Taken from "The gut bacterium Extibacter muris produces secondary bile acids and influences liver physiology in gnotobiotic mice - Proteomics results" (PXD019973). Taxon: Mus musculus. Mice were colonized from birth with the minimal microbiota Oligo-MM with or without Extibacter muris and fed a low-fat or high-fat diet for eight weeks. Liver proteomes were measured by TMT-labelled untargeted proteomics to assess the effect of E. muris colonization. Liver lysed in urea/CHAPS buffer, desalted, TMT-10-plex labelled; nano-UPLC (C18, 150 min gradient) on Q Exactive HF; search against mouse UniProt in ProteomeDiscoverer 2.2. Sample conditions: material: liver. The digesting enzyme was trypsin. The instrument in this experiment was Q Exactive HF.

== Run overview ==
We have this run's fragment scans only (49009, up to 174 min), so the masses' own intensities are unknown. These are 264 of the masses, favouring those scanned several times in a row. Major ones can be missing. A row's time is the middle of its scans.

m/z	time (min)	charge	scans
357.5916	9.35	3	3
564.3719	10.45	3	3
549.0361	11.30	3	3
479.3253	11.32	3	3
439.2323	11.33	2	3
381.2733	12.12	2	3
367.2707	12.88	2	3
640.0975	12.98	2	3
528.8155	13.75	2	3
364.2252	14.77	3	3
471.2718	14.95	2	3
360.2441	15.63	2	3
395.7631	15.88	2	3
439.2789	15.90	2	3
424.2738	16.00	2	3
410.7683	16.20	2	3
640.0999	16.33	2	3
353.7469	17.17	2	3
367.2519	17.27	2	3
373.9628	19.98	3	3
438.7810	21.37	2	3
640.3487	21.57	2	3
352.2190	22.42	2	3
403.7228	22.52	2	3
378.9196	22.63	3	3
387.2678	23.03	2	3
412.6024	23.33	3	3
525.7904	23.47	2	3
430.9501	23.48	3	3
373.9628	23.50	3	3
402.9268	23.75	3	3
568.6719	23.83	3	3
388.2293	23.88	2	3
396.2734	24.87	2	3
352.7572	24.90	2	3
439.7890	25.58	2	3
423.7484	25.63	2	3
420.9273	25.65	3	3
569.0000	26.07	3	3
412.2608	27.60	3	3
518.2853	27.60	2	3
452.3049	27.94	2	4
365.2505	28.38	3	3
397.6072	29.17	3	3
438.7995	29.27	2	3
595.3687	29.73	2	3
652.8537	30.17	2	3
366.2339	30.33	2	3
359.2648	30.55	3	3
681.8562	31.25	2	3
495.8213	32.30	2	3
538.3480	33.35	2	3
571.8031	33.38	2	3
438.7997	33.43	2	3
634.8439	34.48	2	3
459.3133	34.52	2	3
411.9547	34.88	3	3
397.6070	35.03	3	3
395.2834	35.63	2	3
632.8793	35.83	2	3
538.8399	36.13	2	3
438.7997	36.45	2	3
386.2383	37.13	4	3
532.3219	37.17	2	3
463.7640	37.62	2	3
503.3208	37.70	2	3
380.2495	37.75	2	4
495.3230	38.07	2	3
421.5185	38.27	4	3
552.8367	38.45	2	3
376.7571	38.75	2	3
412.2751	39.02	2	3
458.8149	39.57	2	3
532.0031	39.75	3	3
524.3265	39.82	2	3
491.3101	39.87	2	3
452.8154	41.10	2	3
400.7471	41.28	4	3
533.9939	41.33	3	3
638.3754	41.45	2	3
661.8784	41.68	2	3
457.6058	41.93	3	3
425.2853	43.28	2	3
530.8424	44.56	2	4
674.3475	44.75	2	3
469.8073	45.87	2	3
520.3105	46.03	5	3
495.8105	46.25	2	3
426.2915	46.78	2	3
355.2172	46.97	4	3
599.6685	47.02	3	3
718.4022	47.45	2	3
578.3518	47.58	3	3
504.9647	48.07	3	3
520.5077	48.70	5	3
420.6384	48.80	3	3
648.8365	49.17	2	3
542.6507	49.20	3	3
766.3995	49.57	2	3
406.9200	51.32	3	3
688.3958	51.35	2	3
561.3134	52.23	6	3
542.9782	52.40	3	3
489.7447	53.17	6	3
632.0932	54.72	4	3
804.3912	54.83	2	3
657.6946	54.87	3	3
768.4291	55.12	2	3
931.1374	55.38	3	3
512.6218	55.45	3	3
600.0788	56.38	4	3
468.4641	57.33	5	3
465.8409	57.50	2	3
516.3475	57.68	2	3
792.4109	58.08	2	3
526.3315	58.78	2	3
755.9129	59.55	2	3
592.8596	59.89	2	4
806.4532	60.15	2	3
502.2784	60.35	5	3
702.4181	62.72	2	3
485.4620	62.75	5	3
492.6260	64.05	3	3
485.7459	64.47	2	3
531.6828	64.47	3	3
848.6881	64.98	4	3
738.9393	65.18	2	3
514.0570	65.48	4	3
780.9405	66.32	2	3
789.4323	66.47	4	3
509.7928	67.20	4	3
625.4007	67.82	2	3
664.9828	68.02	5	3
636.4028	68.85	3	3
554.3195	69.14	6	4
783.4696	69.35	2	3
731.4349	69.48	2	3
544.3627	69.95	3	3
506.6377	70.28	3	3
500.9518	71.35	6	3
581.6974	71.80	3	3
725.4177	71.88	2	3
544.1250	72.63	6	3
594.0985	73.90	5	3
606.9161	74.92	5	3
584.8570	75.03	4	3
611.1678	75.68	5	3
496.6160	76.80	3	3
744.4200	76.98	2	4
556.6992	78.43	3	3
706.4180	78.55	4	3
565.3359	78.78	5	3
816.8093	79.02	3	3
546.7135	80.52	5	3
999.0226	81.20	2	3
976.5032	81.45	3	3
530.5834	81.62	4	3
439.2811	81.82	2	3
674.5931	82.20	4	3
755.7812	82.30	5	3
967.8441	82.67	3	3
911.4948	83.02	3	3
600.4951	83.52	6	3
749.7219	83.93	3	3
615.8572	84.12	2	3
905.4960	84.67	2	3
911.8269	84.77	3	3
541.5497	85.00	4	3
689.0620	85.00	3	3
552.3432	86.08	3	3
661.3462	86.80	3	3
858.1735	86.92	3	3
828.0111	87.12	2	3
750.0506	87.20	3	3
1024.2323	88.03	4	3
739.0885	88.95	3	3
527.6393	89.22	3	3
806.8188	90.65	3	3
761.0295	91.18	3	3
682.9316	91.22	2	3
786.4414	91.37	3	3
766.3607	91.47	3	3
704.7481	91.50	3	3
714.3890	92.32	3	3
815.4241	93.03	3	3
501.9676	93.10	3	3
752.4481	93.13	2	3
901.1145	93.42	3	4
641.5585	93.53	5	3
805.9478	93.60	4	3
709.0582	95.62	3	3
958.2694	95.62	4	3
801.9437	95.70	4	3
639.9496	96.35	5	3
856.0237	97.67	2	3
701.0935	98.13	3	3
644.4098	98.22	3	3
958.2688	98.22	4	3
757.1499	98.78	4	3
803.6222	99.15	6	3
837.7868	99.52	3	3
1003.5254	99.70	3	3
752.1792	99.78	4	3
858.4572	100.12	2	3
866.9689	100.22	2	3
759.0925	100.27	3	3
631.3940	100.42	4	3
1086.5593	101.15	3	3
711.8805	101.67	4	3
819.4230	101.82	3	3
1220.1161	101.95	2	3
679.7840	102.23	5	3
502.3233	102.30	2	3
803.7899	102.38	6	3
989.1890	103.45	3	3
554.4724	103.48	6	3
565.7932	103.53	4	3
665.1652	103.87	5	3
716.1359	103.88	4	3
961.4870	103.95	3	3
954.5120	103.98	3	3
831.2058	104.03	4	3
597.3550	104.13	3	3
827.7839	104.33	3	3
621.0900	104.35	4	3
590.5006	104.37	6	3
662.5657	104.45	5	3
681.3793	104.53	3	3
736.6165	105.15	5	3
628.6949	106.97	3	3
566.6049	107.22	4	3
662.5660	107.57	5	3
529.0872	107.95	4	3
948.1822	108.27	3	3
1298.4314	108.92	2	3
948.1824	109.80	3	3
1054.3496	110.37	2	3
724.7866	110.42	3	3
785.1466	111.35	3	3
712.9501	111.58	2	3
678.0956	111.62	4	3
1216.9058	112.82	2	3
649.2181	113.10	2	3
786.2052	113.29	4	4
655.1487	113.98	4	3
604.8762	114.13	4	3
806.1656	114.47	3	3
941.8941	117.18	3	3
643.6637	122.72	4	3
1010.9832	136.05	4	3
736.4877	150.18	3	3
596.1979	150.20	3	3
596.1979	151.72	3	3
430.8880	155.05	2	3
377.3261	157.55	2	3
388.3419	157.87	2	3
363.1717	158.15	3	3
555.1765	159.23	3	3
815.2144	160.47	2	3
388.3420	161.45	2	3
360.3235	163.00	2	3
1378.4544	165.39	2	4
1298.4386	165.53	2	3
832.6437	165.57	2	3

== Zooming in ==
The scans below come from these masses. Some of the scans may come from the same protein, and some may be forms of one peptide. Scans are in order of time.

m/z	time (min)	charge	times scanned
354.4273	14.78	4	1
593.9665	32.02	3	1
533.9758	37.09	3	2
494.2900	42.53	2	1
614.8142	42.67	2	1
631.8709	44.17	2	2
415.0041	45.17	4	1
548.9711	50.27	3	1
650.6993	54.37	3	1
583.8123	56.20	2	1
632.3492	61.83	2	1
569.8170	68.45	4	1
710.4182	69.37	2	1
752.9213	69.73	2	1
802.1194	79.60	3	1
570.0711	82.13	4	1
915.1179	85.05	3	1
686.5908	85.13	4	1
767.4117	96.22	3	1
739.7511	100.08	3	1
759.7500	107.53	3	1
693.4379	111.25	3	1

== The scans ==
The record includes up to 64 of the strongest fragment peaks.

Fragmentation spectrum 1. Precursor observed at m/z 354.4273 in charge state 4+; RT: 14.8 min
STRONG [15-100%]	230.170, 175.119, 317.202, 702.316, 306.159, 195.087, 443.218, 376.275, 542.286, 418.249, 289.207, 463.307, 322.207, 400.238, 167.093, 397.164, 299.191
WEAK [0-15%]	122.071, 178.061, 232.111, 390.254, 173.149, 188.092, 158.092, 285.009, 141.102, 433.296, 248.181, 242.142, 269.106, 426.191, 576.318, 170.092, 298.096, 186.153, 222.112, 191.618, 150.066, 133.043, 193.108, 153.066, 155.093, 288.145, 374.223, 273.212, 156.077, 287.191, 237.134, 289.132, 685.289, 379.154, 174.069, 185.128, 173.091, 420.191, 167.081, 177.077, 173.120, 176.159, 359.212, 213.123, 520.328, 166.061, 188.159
Peaks accounted for:
175.119 → y1 +R
306.159 → y2 +M
443.218 → y3 +H
222.112 → y3^2+
542.286 → y4 +V
702.316 → y5 +C(cam)
420.191 → y6^2+ +H
317.202 → b1 +(tmt)-S
418.249 → b2 +T
576.318 → b4 +TG
158.092 → y1-NH3
289.132 → y2-NH3
426.191 → y3-NH3
685.289 → y5-NH3
400.238 → b2-H2O
289.207 → a1
390.254 → a2
397.164 → internal-HC(cam)V
133.043 → imm C(cam)
230.170 → whole tag
Peptide call: (tmt)-STTGHC(cam)VHMR
Probability correct: 0.99
From: Heterogeneous nuclear ribonucleoprotein H (Hnrnph1, O35737) (or a close relative)

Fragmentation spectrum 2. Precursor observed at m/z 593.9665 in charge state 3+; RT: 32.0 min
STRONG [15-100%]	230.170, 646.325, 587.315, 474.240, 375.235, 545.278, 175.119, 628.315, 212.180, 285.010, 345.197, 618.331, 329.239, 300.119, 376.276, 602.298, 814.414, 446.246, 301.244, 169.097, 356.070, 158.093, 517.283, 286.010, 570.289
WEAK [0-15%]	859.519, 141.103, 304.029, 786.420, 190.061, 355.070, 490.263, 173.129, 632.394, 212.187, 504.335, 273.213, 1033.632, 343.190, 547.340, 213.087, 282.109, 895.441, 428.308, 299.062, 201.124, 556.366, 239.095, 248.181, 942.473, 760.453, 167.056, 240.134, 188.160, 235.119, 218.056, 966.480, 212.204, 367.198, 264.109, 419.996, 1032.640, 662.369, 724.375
Peaks accounted for:
175.119 → y1 +R
375.235 → y3 +SL
490.263 → y4 +D
587.315 → y5 +P
724.375 → y6 +H
895.441 → y8 +GN
966.480 → y9 +A
345.197 → b1 +(tmt)-D
474.240 → b2 +E
545.278 → b3 +A
646.325 → b4 +T
814.414 → b6 +PA
942.473 → b8 +AG
158.093 → y1-NH3
570.289 → y5-NH3
628.315 → b4-H2O
446.246 → a2
517.283 → a3
618.331 → a4
786.420 → a6
141.103 → internal-PA-CO
169.097 → internal-PA
173.129 → internal-SL-CO
201.124 → internal-SL
213.087 → internal-PD
235.119 → internal-HP
240.134 → internal-PAA
282.109 → internal-PDS-H2O
300.119 → internal-PDS
230.170 → whole tag
Peptide call: (tmt)-DEATPAAGNHPDSLR
Probability correct: 0.99
From: Torsin-1A-interacting protein 1 (Tor1aip1, Q921T2)

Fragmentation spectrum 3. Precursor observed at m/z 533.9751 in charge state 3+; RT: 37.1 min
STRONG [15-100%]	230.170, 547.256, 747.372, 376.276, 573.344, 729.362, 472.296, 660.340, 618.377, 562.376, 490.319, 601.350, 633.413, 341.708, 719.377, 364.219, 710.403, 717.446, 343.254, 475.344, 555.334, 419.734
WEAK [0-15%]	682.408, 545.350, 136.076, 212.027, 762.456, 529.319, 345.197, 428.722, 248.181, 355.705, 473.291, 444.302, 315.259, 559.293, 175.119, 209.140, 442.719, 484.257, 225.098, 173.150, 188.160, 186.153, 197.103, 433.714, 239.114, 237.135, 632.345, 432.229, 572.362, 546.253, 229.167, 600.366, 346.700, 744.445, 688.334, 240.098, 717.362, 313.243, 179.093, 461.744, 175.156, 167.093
Peaks accounted for:
376.276 → y1 +K(tmt)
475.344 → y2 +V
562.376 → y3 +S
633.413 → y4 +A
762.456 → y5 +E
343.254 → b1 +(tmt)-L
472.296 → b2 +E
573.344 → b3 +T
710.403 → b4 +H
355.705 → b4^2+
419.734 → b5^2+ +Q
484.257 → b6^2+ +E
744.445 → y5-H2O
555.334 → b3-H2O
346.700 → b4-H2O^2+
315.259 → a1
444.302 → a2
545.350 → a3
682.408 → a4
230.170 → whole tag
Peptide call: (tmt)-LETHQEASVK(tmt)
Probability correct: 0.99
From: Hexokinase-4 (Gck, P52792)

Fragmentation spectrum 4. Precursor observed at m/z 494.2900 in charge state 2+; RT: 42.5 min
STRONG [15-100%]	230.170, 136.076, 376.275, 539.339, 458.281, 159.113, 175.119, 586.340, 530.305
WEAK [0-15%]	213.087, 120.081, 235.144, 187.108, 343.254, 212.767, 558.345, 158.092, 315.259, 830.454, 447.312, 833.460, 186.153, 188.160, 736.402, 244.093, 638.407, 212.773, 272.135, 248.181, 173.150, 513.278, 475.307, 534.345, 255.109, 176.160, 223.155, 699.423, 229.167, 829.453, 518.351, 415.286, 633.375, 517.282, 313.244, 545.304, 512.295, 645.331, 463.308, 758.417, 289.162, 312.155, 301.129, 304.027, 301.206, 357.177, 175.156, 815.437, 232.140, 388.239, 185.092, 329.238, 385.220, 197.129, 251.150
Peaks accounted for:
175.119 → y1 +R
289.162 → y2 +N
530.305 → y5 +GAL
645.331 → y6 +D
343.254 → b1 +(tmt)-L
458.281 → b2 +D
586.340 → b4 +GA
699.423 → b5 +L
158.092 → y1-NH3
272.135 → y2-NH3
385.220 → y3-NH3
513.278 → y5-NH3
315.259 → a1
558.345 → a4
244.093 → internal-DGA
357.177 → internal-DGAL
230.170 → whole tag
Peptide call: (tmt)-LDGALNR
Probability correct: 0.35
Close rivals: (tmt)-LDGAINR, 0.35
The sequence fits with Ile and with Leu.
From: Phosphorylase b kinase regulatory subunit alpha, skeletal muscle isoform (Phka1, P18826) (or a close relative), if the peptide is right

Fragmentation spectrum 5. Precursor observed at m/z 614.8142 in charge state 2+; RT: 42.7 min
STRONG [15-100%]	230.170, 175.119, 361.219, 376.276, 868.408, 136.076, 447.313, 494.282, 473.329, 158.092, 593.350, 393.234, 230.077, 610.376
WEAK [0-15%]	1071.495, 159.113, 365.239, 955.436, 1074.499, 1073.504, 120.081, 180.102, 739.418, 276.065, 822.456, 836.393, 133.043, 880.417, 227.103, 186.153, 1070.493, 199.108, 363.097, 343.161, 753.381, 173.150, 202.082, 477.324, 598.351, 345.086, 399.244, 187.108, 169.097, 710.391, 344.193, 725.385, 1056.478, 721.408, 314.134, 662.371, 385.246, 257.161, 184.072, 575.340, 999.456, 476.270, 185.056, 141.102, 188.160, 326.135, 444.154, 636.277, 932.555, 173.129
Peaks accounted for:
175.119 → y1 +R
361.219 → y3 +SV
636.277 → y5 +C(cam)D
836.393 → y7 +TV
393.234 → b1 +(tmt)-Y
494.282 → b2 +T
593.350 → b3 +V
753.381 → b4 +C(cam)
868.408 → b5 +D
955.436 → b6 +S
158.092 → y1-NH3
257.161 → y2-NH3
344.193 → y3-NH3
476.270 → b2-H2O
575.340 → b3-H2O
365.239 → a1
725.385 → a4
159.113 → internal-SV-CO
169.097 → internal-SV-H2O
187.108 → internal-SV
276.065 → internal-C(cam)D
345.086 → internal-C(cam)DS-H2O
363.097 → internal-C(cam)DS
133.043 → imm C(cam)
136.076 → imm Y
230.170 → whole tag
Peptide call: (tmt)-YTVC(cam)DSVR
Probability correct: 0.99
From: Prothrombin (F2, P19221)

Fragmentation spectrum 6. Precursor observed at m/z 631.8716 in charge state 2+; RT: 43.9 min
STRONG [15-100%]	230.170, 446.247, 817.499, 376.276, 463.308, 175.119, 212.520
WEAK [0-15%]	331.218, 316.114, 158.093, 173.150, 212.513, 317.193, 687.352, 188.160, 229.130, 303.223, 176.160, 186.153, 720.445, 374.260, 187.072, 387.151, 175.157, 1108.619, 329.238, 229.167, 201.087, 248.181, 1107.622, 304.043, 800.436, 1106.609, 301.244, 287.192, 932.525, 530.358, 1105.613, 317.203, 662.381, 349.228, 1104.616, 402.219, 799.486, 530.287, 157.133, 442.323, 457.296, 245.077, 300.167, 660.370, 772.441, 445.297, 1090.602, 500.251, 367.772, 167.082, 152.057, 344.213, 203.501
Peaks accounted for:
376.276 → y1 +K(tmt)
463.308 → y2 +S
720.445 → y5 +SGL
817.499 → y6 +P
932.525 → y7 +D
331.218 → b1 +(tmt)-T
446.247 → b2 +D
687.352 → b5 +PSG
800.436 → b6 +L
445.297 → y2-H2O
799.486 → y6-H2O
303.223 → a1
772.441 → a6
230.170 → whole tag
Peptide call: (tmt)-TDPSGLSK(tmt)
Probability correct: 0.99
From: CD166 antigen (Alcam, Q61490)

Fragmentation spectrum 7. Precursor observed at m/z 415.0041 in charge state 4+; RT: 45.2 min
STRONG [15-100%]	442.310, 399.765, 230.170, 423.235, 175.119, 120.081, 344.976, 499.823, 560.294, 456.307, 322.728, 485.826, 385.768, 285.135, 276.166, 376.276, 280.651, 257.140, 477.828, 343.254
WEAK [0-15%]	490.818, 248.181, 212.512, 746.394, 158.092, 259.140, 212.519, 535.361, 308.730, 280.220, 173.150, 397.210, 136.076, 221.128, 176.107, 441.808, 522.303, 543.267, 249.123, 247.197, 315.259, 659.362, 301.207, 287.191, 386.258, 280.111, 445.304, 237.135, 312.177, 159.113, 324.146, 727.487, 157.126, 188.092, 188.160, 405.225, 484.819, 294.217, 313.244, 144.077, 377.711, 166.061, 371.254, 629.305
Peaks accounted for:
175.119 → y1 +R
276.166 → y2 +T
423.235 → y3 +F
560.294 → y4 +H
280.651 → y4^2+
659.362 → y5 +V
746.394 → y6 +S
294.217 → b1^2+ +(tmt)-K(tmt)
322.728 → b2^2+ +G
371.254 → b3^2+ +P
399.765 → b4^2+ +G
456.307 → b5^2+ +I
499.823 → b6^2+ +S
158.092 → y1-NH3
259.140 → y2-NH3
405.225 → y3-H2O
543.267 → y4-NH3
490.818 → b6-H2O^2+
221.128 → internal-FT-CO
237.135 → internal-VH
249.123 → internal-FT
257.140 → internal-HF-CO
285.135 → internal-HF
120.081 → imm F
230.170 → whole tag
Peptide call: (tmt)-K(tmt)GPGISVHFTR
Probability correct: 0.99
From: Cytochrome P450 7B1 (Cyp7b1, Q60991)

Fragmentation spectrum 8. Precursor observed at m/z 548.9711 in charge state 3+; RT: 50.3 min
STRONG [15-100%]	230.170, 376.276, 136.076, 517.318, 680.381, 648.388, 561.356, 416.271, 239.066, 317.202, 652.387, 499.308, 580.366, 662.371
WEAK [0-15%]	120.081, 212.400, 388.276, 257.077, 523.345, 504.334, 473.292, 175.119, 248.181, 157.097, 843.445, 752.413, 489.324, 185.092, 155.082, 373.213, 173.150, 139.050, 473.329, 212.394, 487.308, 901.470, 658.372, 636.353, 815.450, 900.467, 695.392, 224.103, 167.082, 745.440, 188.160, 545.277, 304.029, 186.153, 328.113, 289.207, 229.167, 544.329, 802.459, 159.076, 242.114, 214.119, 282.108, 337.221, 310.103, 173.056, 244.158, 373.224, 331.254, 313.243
Peaks accounted for:
376.276 → y1 +K(tmt)
504.334 → y2 +Q
561.356 → y3 +G
648.388 → y4 +S
745.440 → y5 +P
373.224 → y5^2+
802.459 → y6 +G
317.202 → b1 +(tmt)-S
416.271 → b2 +V
517.318 → b3 +T
680.381 → b4 +Y
843.445 → b5 +Y
900.467 → b6 +G
487.308 → y2-NH3
244.158 → y2-NH3^2+
544.329 → y3-NH3
499.308 → b3-H2O
662.371 → b4-H2O
289.207 → a1
388.276 → a2
489.324 → a3
652.387 → a4
815.450 → a5
155.082 → internal-GP
157.097 → internal-PS-CO
167.082 → internal-PS-H2O
185.092 → internal-PS
224.103 → internal-GPS-H2O
242.114 → internal-GPS
136.076 → imm Y
230.170 → whole tag
901.470 → b6 isotope
Peptide call: (tmt)-SVTYYGPSGQK(tmt)
Probability correct: 0.99
From: CD166 antigen (Alcam, Q61490)

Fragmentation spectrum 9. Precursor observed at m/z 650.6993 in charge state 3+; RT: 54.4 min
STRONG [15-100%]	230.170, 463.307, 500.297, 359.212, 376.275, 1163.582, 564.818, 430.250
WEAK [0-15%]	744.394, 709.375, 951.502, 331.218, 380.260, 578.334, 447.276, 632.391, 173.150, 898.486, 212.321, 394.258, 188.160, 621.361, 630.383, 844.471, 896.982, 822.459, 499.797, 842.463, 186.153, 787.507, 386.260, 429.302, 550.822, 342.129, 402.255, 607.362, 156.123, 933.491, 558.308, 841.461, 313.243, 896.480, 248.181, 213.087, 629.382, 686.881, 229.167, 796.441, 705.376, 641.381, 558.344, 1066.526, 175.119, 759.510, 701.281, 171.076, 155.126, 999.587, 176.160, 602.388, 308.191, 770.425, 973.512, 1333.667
Peaks accounted for:
376.275 → y1 +K(tmt)
463.307 → y2 +S
578.334 → y3 +D
709.375 → y4 +M
822.459 → y5 +L
951.502 → y6 +E
1066.526 → y7 +D
1163.582 → y8 +P
796.441 → y10^2+ +AK(tmt)
359.212 → b1 +(tmt)-E
430.250 → b2 +A
787.507 → b3 +K(tmt)
394.258 → b3^2+
999.587 → b5 +PD
500.297 → b5^2+
564.818 → b6^2+ +E
621.361 → b7^2+ +L
686.881 → b8^2+ +M
744.394 → b9^2+ +D
933.491 → y6-H2O
331.218 → a1
402.255 → a2
759.510 → a3
213.087 → internal-PD
342.129 → internal-PDE
429.302 → internal-AK(tmt)
641.381 → internal-AK(tmt)PD
701.281 → internal-PDELMD
230.170 → whole tag
Peptide call: (tmt)-EAK(tmt)PDELMDSK(tmt)
Probability correct: 0.99
From: Vesicle-associated membrane protein-associated protein A (Vapa, Q9WV55)

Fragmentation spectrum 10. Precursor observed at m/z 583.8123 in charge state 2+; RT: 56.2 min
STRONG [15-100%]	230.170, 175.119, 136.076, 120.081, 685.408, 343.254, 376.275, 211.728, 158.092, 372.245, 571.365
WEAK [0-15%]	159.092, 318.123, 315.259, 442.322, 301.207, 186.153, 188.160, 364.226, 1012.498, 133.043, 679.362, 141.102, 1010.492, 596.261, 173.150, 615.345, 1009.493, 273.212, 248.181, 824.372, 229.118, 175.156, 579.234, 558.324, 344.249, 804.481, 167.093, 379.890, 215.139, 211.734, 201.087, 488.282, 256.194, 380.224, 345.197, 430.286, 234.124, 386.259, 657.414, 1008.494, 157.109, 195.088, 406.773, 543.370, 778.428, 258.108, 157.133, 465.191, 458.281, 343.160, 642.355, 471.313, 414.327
Peaks accounted for:
175.119 → y1 +R
596.261 → y4 +NFC(cam)
824.372 → y6 +VE
343.254 → b1 +(tmt)-L
442.322 → b2 +V
571.365 → b3 +E
685.408 → b4 +N
157.109 → y1-H2O
158.092 → y1-NH3
318.123 → y2-NH3
465.191 → y3-NH3
579.234 → y4-NH3
315.259 → a1
414.327 → a2
543.370 → a3
657.414 → a4
343.160 → internal-VEN
120.081 → imm F
133.043 → imm C(cam)
230.170 → whole tag
Peptide call: (tmt)-LVENFC(cam)R
Probability correct: 0.99
From: Prothrombin (F2, P19221)

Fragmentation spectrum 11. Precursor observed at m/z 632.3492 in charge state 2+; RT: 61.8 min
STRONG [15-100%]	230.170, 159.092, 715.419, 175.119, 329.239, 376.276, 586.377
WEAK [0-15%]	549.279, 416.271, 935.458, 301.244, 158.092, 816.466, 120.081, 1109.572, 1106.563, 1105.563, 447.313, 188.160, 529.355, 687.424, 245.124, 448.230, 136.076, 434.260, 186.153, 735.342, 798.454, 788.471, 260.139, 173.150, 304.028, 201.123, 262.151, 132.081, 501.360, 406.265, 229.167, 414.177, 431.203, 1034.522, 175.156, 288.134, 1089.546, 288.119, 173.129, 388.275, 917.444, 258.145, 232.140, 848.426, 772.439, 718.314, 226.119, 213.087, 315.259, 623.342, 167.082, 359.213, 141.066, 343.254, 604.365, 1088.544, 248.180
Peaks accounted for:
175.119 → y1 +R
262.151 → y2 +S
448.230 → y3 +W
549.279 → y4 +T
735.342 → y6 +GE
848.426 → y7 +L
935.458 → y8 +S
329.239 → b1 +(tmt)-V
416.271 → b2 +S
529.355 → b3 +L
586.377 → b4 +G
715.419 → b5 +E
816.466 → b6 +T
158.092 → y1-NH3
245.124 → y2-NH3
431.203 → y3-NH3
718.314 → y6-NH3
917.444 → y8-H2O
798.454 → b6-H2O
301.244 → a1
388.275 → a2
501.360 → a3
687.424 → a5
788.471 → a6
623.342 → p-H2O^2+
173.129 → internal-SL-CO
201.123 → internal-SL
258.145 → internal-SLG
260.139 → internal-TW-CO
288.119 → internal-GET
288.134 → internal-TW
159.092 → imm W
230.170 → whole tag
Peptide call: (tmt)-VSLGETWSR
Probability correct: 0.99
From: Peroxisomal acyl-coenzyme A oxidase 2 (Acox2, Q9QXD1)

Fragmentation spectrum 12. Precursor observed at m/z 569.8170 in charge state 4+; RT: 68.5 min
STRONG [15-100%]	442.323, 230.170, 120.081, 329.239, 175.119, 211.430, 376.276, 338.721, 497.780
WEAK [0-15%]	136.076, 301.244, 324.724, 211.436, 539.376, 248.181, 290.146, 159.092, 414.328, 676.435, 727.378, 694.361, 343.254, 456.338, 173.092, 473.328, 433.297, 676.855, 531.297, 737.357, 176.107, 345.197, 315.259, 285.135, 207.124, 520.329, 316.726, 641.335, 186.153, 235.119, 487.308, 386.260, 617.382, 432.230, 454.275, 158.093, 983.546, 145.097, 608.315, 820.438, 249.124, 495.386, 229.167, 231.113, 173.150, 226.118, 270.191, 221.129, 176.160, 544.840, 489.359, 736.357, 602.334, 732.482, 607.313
Peaks accounted for:
175.119 → y1 +R
290.146 → y2 +D
497.780 → y6^2+
641.335 → y9^2+ +TAD
676.855 → y10^2+ +A
727.378 → y11^2+ +T
329.239 → b1 +(tmt)-V
442.323 → b2 +I
539.376 → b3 +P
676.435 → b4 +H
338.721 → b4^2+
158.093 → y1-NH3
301.244 → a1
414.328 → a2
145.097 → internal-TA-CO
173.092 → internal-TA
207.124 → internal-PH-CO
221.129 → internal-FT-CO
231.113 → internal-FT-H2O
235.119 → internal-PH
249.124 → internal-FT
285.135 → internal-HF
487.308 → internal-K(tmt)E
602.334 → internal-K(tmt)ED
120.081 → imm F
230.170 → whole tag
Peptide call: (tmt)-VIPHFTATADAFK(tmt)EDR
Probability correct: 0.99
From: Protein disulfide-isomerase A5 (Pdia5, Q921X9)

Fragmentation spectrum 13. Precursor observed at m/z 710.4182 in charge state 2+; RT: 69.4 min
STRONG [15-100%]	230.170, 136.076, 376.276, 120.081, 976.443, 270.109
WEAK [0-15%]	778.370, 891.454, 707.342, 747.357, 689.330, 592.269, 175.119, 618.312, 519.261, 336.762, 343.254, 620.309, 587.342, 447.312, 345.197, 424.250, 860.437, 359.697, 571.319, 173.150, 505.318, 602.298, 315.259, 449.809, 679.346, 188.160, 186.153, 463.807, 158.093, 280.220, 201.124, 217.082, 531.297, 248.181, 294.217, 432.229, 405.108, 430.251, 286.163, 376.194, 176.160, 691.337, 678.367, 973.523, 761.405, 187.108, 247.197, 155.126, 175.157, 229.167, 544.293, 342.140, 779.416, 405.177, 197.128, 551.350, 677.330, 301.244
Peaks accounted for:
376.276 → y1 +K(tmt)
447.312 → y2 +A
343.254 → b1 +(tmt)-I
618.312 → b3 +C(cam)D
747.357 → b4 +E
860.437 → b5 +L
973.523 → b6 +I
315.259 → a1
230.170 → whole tag
Peptide call: (tmt)-IC(cam)DELIAK(tmt)
Probability correct: 0.75
From: Transforming acidic coiled-coil-containing protein 2 (Tacc2, Q9JJG0) (or a close relative), if the peptide is right

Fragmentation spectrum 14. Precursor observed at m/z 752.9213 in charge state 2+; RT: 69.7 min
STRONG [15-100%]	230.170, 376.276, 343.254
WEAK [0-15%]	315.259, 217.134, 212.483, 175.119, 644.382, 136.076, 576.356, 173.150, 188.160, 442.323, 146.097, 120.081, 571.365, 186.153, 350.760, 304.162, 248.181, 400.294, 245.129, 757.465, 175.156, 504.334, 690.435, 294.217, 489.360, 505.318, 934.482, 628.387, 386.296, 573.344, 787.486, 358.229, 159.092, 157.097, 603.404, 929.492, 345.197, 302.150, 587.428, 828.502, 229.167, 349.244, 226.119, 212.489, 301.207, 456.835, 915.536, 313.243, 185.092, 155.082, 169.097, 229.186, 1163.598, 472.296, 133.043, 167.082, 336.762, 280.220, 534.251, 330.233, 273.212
Peaks accounted for:
376.276 → y1 +K(tmt)
505.318 → y2 +E
576.356 → y3 +A
934.482 → y6 +GWD
343.254 → b1 +(tmt)-I
442.323 → b2 +V
571.365 → b3 +E
628.387 → b4 +G
929.492 → b6 +WD
315.259 → a1
159.092 → imm W
230.170 → whole tag
Peptide call: (tmt)-IVEGWDAEK(tmt)
Probability correct: 0.99
From: Prothrombin (F2, P19221)

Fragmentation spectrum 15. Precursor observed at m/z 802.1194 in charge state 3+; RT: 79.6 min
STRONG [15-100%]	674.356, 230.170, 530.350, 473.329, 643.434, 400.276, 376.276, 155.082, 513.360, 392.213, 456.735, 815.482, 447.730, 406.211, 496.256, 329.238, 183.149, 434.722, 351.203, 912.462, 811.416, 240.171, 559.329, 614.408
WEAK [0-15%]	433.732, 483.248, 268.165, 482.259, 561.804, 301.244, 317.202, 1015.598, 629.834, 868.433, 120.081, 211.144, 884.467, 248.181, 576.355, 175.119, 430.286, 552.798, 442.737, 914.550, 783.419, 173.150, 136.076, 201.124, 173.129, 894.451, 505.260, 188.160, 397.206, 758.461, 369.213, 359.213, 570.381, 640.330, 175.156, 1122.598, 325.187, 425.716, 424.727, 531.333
Peaks accounted for:
376.276 → y1 +K(tmt)
473.329 → y2 +P
530.350 → y3 +G
643.434 → y4 +I
758.461 → y5 +D
815.482 → y6 +G
914.550 → y7 +V
1015.598 → y8 +T
317.202 → b1 +(tmt)-S
430.286 → b2 +L
559.329 → b3 +E
674.356 → b4 +D
811.416 → b5 +H
406.211 → b5^2+
912.462 → b6 +T
456.735 → b6^2+
505.260 → b7^2+ +P
1122.598 → b8 +L
561.804 → b8^2+
397.206 → b5-H2O^2+
894.451 → b6-H2O
447.730 → b6-H2O^2+
496.256 → b7-H2O^2+
552.798 → b8-H2O^2+
629.834 → b10-H2O^2+
531.333 → a3
783.419 → a5
884.467 → a6
155.082 → internal-PG
173.129 → internal-TV-CO
183.149 → internal-PL-CO
201.124 → internal-TV
211.144 → internal-PL
268.165 → internal-LPG
369.213 → internal-PGIT
230.170 → whole tag
Peptide call: (tmt)-SLEDHTPLPGITVGDIGPK(tmt)
Probability correct: 0.99
From: Peroxisomal acyl-coenzyme A oxidase 2 (Acox2, Q9QXD1)

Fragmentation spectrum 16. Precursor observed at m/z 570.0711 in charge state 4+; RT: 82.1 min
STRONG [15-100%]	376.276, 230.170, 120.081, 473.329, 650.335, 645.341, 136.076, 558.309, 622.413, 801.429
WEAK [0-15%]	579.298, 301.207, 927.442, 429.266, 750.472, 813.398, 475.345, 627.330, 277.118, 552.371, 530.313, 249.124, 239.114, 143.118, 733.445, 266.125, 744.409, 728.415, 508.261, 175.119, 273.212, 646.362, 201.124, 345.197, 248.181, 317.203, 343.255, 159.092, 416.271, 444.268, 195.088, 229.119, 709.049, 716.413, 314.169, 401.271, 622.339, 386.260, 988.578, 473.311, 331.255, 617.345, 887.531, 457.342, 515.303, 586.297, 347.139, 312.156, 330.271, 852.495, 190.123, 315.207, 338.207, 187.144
Peaks accounted for:
376.276 → y1 +K(tmt)
475.345 → y2 +V
622.413 → y3 +F
750.472 → y4 +Q
887.531 → y5 +H
444.268 → y5^2+
988.578 → y6 +T
301.207 → b1 +(tmt)-A
429.266 → b2 +Q
558.309 → b3 +E
645.341 → b4 +S
744.409 → b5 +V
801.429 → b6 +G
733.445 → y4-NH3
627.330 → b4-H2O
273.212 → a1
401.271 → a2
530.313 → a3
617.345 → a4
716.413 → a5
201.124 → internal-VT
229.119 → internal-EV
239.114 → internal-TH
249.124 → internal-FE-CO
266.125 → internal-HQ
277.118 → internal-FE
120.081 → imm F
230.170 → whole tag
Peptide call: (tmt)-AQESVGIFEVTHQFVK(tmt)
Probability correct: 0.99
From: CXXC motif containing zinc binding protein (Czib, Q8BHG2)

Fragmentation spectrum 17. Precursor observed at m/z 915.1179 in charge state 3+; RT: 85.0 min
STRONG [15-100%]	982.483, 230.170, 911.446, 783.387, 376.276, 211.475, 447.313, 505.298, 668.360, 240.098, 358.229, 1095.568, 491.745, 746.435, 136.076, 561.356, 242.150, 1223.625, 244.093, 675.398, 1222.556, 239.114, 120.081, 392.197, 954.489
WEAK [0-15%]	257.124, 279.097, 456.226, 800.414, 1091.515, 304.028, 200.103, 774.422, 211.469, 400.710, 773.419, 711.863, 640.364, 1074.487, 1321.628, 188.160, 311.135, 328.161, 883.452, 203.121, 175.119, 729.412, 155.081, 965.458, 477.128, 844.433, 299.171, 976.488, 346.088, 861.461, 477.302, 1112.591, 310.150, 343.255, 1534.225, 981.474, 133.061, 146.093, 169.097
Peaks accounted for:
376.276 → y1 +K(tmt)
447.313 → y2 +A
561.356 → y3 +N
675.398 → y4 +N
746.435 → y5 +A
861.461 → y6 +D
976.488 → y7 +D
1091.515 → y8 +D
1222.556 → y9 +M
1321.628 → y10 +V
358.229 → b1 +(tmt)-Q
505.298 → b2 +F
668.360 → b3 +Y
783.387 → b4 +D
911.446 → b5 +Q
982.483 → b6 +A
1095.568 → b7 +L
1223.625 → b8 +Q
729.412 → y5-NH3
844.433 → y6-NH3
1074.487 → y8-NH3
965.458 → b6-NH3
477.302 → a2
640.364 → a3
883.452 → a5
954.489 → a6
200.103 → internal-QA
242.150 → internal-LQ
244.093 → internal-DQ
257.124 → internal-QQ
279.097 → internal-YD
299.171 → internal-QAV
328.161 → internal-QQA
346.088 → internal-DDD
477.128 → internal-MDDD
120.081 → imm F
136.076 → imm Y
230.170 → whole tag
Peptide call: (tmt)-QFYDQALQQAVMDDDANNAK(tmt)
Probability correct: 0.99
From: CD81 antigen (Cd81, P35762)

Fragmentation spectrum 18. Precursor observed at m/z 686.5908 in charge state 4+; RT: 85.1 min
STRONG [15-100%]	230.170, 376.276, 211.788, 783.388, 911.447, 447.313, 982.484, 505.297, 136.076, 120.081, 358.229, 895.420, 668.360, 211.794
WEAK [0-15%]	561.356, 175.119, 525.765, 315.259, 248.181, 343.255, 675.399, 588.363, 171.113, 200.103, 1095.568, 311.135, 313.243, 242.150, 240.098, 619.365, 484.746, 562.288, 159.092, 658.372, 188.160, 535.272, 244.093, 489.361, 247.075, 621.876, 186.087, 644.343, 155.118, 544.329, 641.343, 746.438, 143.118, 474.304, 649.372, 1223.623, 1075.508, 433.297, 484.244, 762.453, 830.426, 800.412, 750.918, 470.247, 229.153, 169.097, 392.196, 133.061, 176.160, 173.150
Same neutral mass as scan 17, in a different charge state and at about the same time. The peaks in common include that scan's b6, b7, b8, y1, y2, y3, y4 and y5.
Peaks accounted for:
376.276 → y1 +K(tmt)
447.313 → y2 +A
561.356 → y3 +N
675.399 → y4 +N
746.438 → y5 +A
358.229 → b1 +(tmt)-Q
505.297 → b2 +F
668.360 → b3 +Y
783.388 → b4 +D
911.447 → b5 +Q
982.484 → b6 +A
1095.568 → b7 +L
1223.623 → b8 +Q
544.329 → y3-NH3
658.372 → y4-NH3
143.118 → internal-AV-CO
171.113 → internal-AV
186.087 → internal-AN
200.103 → internal-QA
242.150 → internal-LQ
244.093 → internal-DQ
247.075 → internal-MD
120.081 → imm F
136.076 → imm Y
230.170 → whole tag
Peptide call: (tmt)-QFYDQALQQAVMDDDANNAK(tmt)
Probability correct: 0.99
From: CD81 antigen (Cd81, P35762)

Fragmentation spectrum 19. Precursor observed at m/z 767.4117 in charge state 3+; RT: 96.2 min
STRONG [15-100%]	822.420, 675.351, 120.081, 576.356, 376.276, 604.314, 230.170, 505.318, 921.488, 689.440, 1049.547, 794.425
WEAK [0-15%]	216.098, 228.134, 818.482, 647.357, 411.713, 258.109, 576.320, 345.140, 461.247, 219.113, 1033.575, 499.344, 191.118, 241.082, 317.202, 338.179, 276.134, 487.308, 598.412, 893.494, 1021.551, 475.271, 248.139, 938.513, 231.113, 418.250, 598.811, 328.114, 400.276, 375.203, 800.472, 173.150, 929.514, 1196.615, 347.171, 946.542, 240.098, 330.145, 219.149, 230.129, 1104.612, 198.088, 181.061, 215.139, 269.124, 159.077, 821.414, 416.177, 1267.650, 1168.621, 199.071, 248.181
Peaks accounted for:
376.276 → y1 +K(tmt)
505.318 → y2 +E
576.356 → y3 +A
689.440 → y4 +I
818.482 → y5 +E
946.542 → y6 +Q
1033.575 → y7 +S
1104.612 → y8 +A
317.202 → b1 +(tmt)-S
418.250 → b2 +T
475.271 → b3 +G
604.314 → b4 +E
675.351 → b5 +A
822.420 → b6 +F
921.488 → b7 +V
1049.547 → b8 +Q
1196.615 → b9 +F
1267.650 → b10 +A
487.308 → y2-H2O
800.472 → y5-H2O
929.514 → y6-NH3
576.320 → a4
647.357 → a5
794.425 → a6
893.494 → a7
1021.551 → a8
1168.621 → a9
159.077 → internal-TG
191.118 → internal-AF-CO
198.088 → internal-SQ-H2O
216.098 → internal-SQ
219.113 → internal-AF
228.134 → internal-VQ
240.098 → internal-QE-H2O
248.139 → internal-QF-CO
258.109 → internal-QE
276.134 → internal-QF
345.140 → internal-SQE
347.171 → internal-QFA
375.203 → internal-FVQ
416.177 → internal-ASQE
120.081 → imm F
230.170 → whole tag
Peptide call: (tmt)-STGEAFVQFASQEIAEK(tmt)
Probability correct: 0.99
From: Heterogeneous nuclear ribonucleoprotein H (Hnrnph1, O35737) (or a close relative)

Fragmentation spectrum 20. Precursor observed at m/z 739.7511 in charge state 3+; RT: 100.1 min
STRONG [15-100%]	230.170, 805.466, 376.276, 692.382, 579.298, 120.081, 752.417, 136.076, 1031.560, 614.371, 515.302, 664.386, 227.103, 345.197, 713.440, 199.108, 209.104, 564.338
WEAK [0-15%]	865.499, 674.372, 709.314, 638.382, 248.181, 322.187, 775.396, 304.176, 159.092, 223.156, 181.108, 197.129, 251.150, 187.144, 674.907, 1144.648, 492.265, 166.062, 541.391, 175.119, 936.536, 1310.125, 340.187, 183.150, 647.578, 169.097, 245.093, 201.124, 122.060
Peaks accounted for:
376.276 → y1 +K(tmt)
564.338 → y3 +GM
752.417 → y5 +ST
865.499 → y6 +L
936.536 → y7 +A
345.197 → b1 +(tmt)-D
492.265 → b2 +F
579.298 → b3 +S
692.382 → b4 +L
805.466 → b5 +L
1031.560 → b7 +PE
1144.648 → b8 +L
674.372 → b4-H2O
664.386 → a4
181.108 → internal-HA-CO
199.108 → internal-PE-CO
201.124 → internal-SL
209.104 → internal-HA
223.156 → internal-LH-CO
227.103 → internal-PE
251.150 → internal-LH
322.187 → internal-LHA
340.187 → internal-LPE
120.081 → imm F
230.170 → whole tag
Peptide call: (tmt)-DFSLLPELHALSTGMK(tmt)
Probability correct: 0.99
From: Peroxisomal acyl-coenzyme A oxidase 2 (Acox2, Q9QXD1)

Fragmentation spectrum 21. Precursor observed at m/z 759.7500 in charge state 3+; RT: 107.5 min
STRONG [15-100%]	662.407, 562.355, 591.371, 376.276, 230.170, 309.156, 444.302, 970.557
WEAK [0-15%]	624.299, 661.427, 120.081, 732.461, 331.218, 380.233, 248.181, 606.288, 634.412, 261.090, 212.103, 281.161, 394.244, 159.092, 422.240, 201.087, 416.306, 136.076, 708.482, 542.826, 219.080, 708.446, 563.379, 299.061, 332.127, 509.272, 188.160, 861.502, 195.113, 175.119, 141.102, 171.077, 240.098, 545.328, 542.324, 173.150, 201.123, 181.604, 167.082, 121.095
Peaks accounted for:
376.276 → y1 +K(tmt)
562.355 → y2 +W
661.427 → y3 +V
732.461 → y4 +A
861.502 → y5 +E
331.218 → b1 +(tmt)-T
444.302 → b2 +I
591.371 → b3 +F
662.407 → b4 +A
970.557 → b7 +PPN
545.328 → y2-NH3
416.306 → a2
563.379 → a3
634.412 → a4
195.113 → internal-PP
201.087 → internal-EA
201.123 → internal-IS
212.103 → internal-PN
261.090 → internal-ME
309.156 → internal-PPN
332.127 → internal-MEA
422.240 → internal-PPNI
509.272 → internal-PPNIS
624.299 → internal-PPNISD
120.081 → imm F
159.092 → imm W
230.170 → whole tag
Peptide call: (tmt)-TIFAPPNISDMEAVWK(tmt)
Probability correct: 0.99
From: Vesicle-associated membrane protein-associated protein A (Vapa, Q9WV55)

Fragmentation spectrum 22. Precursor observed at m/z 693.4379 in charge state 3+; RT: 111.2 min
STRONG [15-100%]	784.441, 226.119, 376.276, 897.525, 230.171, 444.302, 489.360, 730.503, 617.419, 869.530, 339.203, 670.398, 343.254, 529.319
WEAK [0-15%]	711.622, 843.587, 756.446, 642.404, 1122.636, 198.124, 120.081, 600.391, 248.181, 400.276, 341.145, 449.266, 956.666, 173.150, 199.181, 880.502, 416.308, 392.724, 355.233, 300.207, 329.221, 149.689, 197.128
Peaks accounted for:
376.276 → y1 +K(tmt)
489.360 → y2 +L
617.419 → y3 +Q
730.503 → y4 +L
843.587 → y5 +L
956.666 → y6 +I
343.254 → b1 +(tmt)-I
444.302 → b2 +T
670.398 → b4 +PE
784.441 → b5 +N
897.525 → b6 +L
1122.636 → b8 +PQ
600.391 → y3-NH3
880.502 → b6-NH3
416.308 → a2
642.404 → a4
756.446 → a5
869.530 → a6
198.124 → internal-PQ-CO
226.119 → internal-PQ
339.203 → internal-LPQ
341.145 → internal-PEN
355.233 → internal-QIL
230.171 → whole tag
Peptide call: (tmt)-ITPENLPQILLQLK(tmt)
Probability correct: 0.99
From: Matrin-3 (Matr3, Q8K310)

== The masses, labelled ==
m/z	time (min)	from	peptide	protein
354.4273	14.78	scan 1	(tmt)-STTGHC(cam)VHMR	Hnrnph1 (or a close relative)
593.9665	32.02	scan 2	(tmt)-DEATPAAGNHPDSLR	Tor1aip1
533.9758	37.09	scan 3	(tmt)-LETHQEASVK(tmt)	Gck
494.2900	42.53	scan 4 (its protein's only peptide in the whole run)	(tmt)-LDGALNR (only a guess)	Phka1 (or a close relative), if the peptide is right (rests on one peptide)
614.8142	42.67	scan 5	(tmt)-YTVC(cam)DSVR	F2
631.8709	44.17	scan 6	(tmt)-TDPSGLSK(tmt)	Alcam
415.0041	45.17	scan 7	(tmt)-K(tmt)GPGISVHFTR	Cyp7b1
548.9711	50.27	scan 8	(tmt)-SVTYYGPSGQK(tmt)	Alcam
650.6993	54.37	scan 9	(tmt)-EAK(tmt)PDELMDSK(tmt)	Vapa
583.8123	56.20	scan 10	(tmt)-LVENFC(cam)R	F2
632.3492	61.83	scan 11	(tmt)-VSLGETWSR	Acox2
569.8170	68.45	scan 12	(tmt)-VIPHFTATADAFK(tmt)EDR	Pdia5
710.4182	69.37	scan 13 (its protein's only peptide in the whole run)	(tmt)-IC(cam)DELIAK(tmt) (uncertain)	Tacc2 (or a close relative), if the peptide is right (rests on one peptide)
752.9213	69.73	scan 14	(tmt)-IVEGWDAEK(tmt)	F2
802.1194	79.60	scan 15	(tmt)-SLEDHTPLPGITVGDIGPK(tmt)	Acox2
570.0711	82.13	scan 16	(tmt)-AQESVGIFEVTHQFVK(tmt)	Czib
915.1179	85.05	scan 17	(tmt)-QFYDQALQQAVMDDDANNAK(tmt)	Cd81
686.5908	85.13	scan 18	(tmt)-QFYDQALQQAVMDDDANNAK(tmt)	Cd81
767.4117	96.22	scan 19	(tmt)-STGEAFVQFASQEIAEK(tmt)	Hnrnph1 (or a close relative)
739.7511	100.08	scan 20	(tmt)-DFSLLPELHALSTGMK(tmt)	Acox2
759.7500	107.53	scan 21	(tmt)-TIFAPPNISDMEAVWK(tmt)	Vapa
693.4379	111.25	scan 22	(tmt)-ITPENLPQILLQLK(tmt)	Matr3

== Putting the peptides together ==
- Scans 1 and 19: 2 peptides of Heterogeneous nuclear ribonucleoprotein H (Hnrnph1, O35737). These scans cover residues 151-167 and 285-294 of its 449 residues. Each could also come from a close relative.
- Scans 5, 10 and 14: 3 peptides of Prothrombin (F2, P19221). These scans cover residues 88-95, 259-265 and 361-369 of its 618 residues.
- Scans 6 and 8: 2 peptides of CD166 antigen (Alcam, Q61490). These scans cover residues 221-231 and 424-431 of its 583 residues.
- Scans 9 and 21: 2 peptides of Vesicle-associated membrane protein-associated protein A (Vapa, Q9WV55). These scans cover residues 99-125 of its 249 residues.
- Scans 11, 15 and 20: 3 peptides of Peroxisomal acyl-coenzyme A oxidase 2 (Acox2, Q9QXD1). These scans cover residues 8-16, 226-244 and 379-394 of its 681 residues.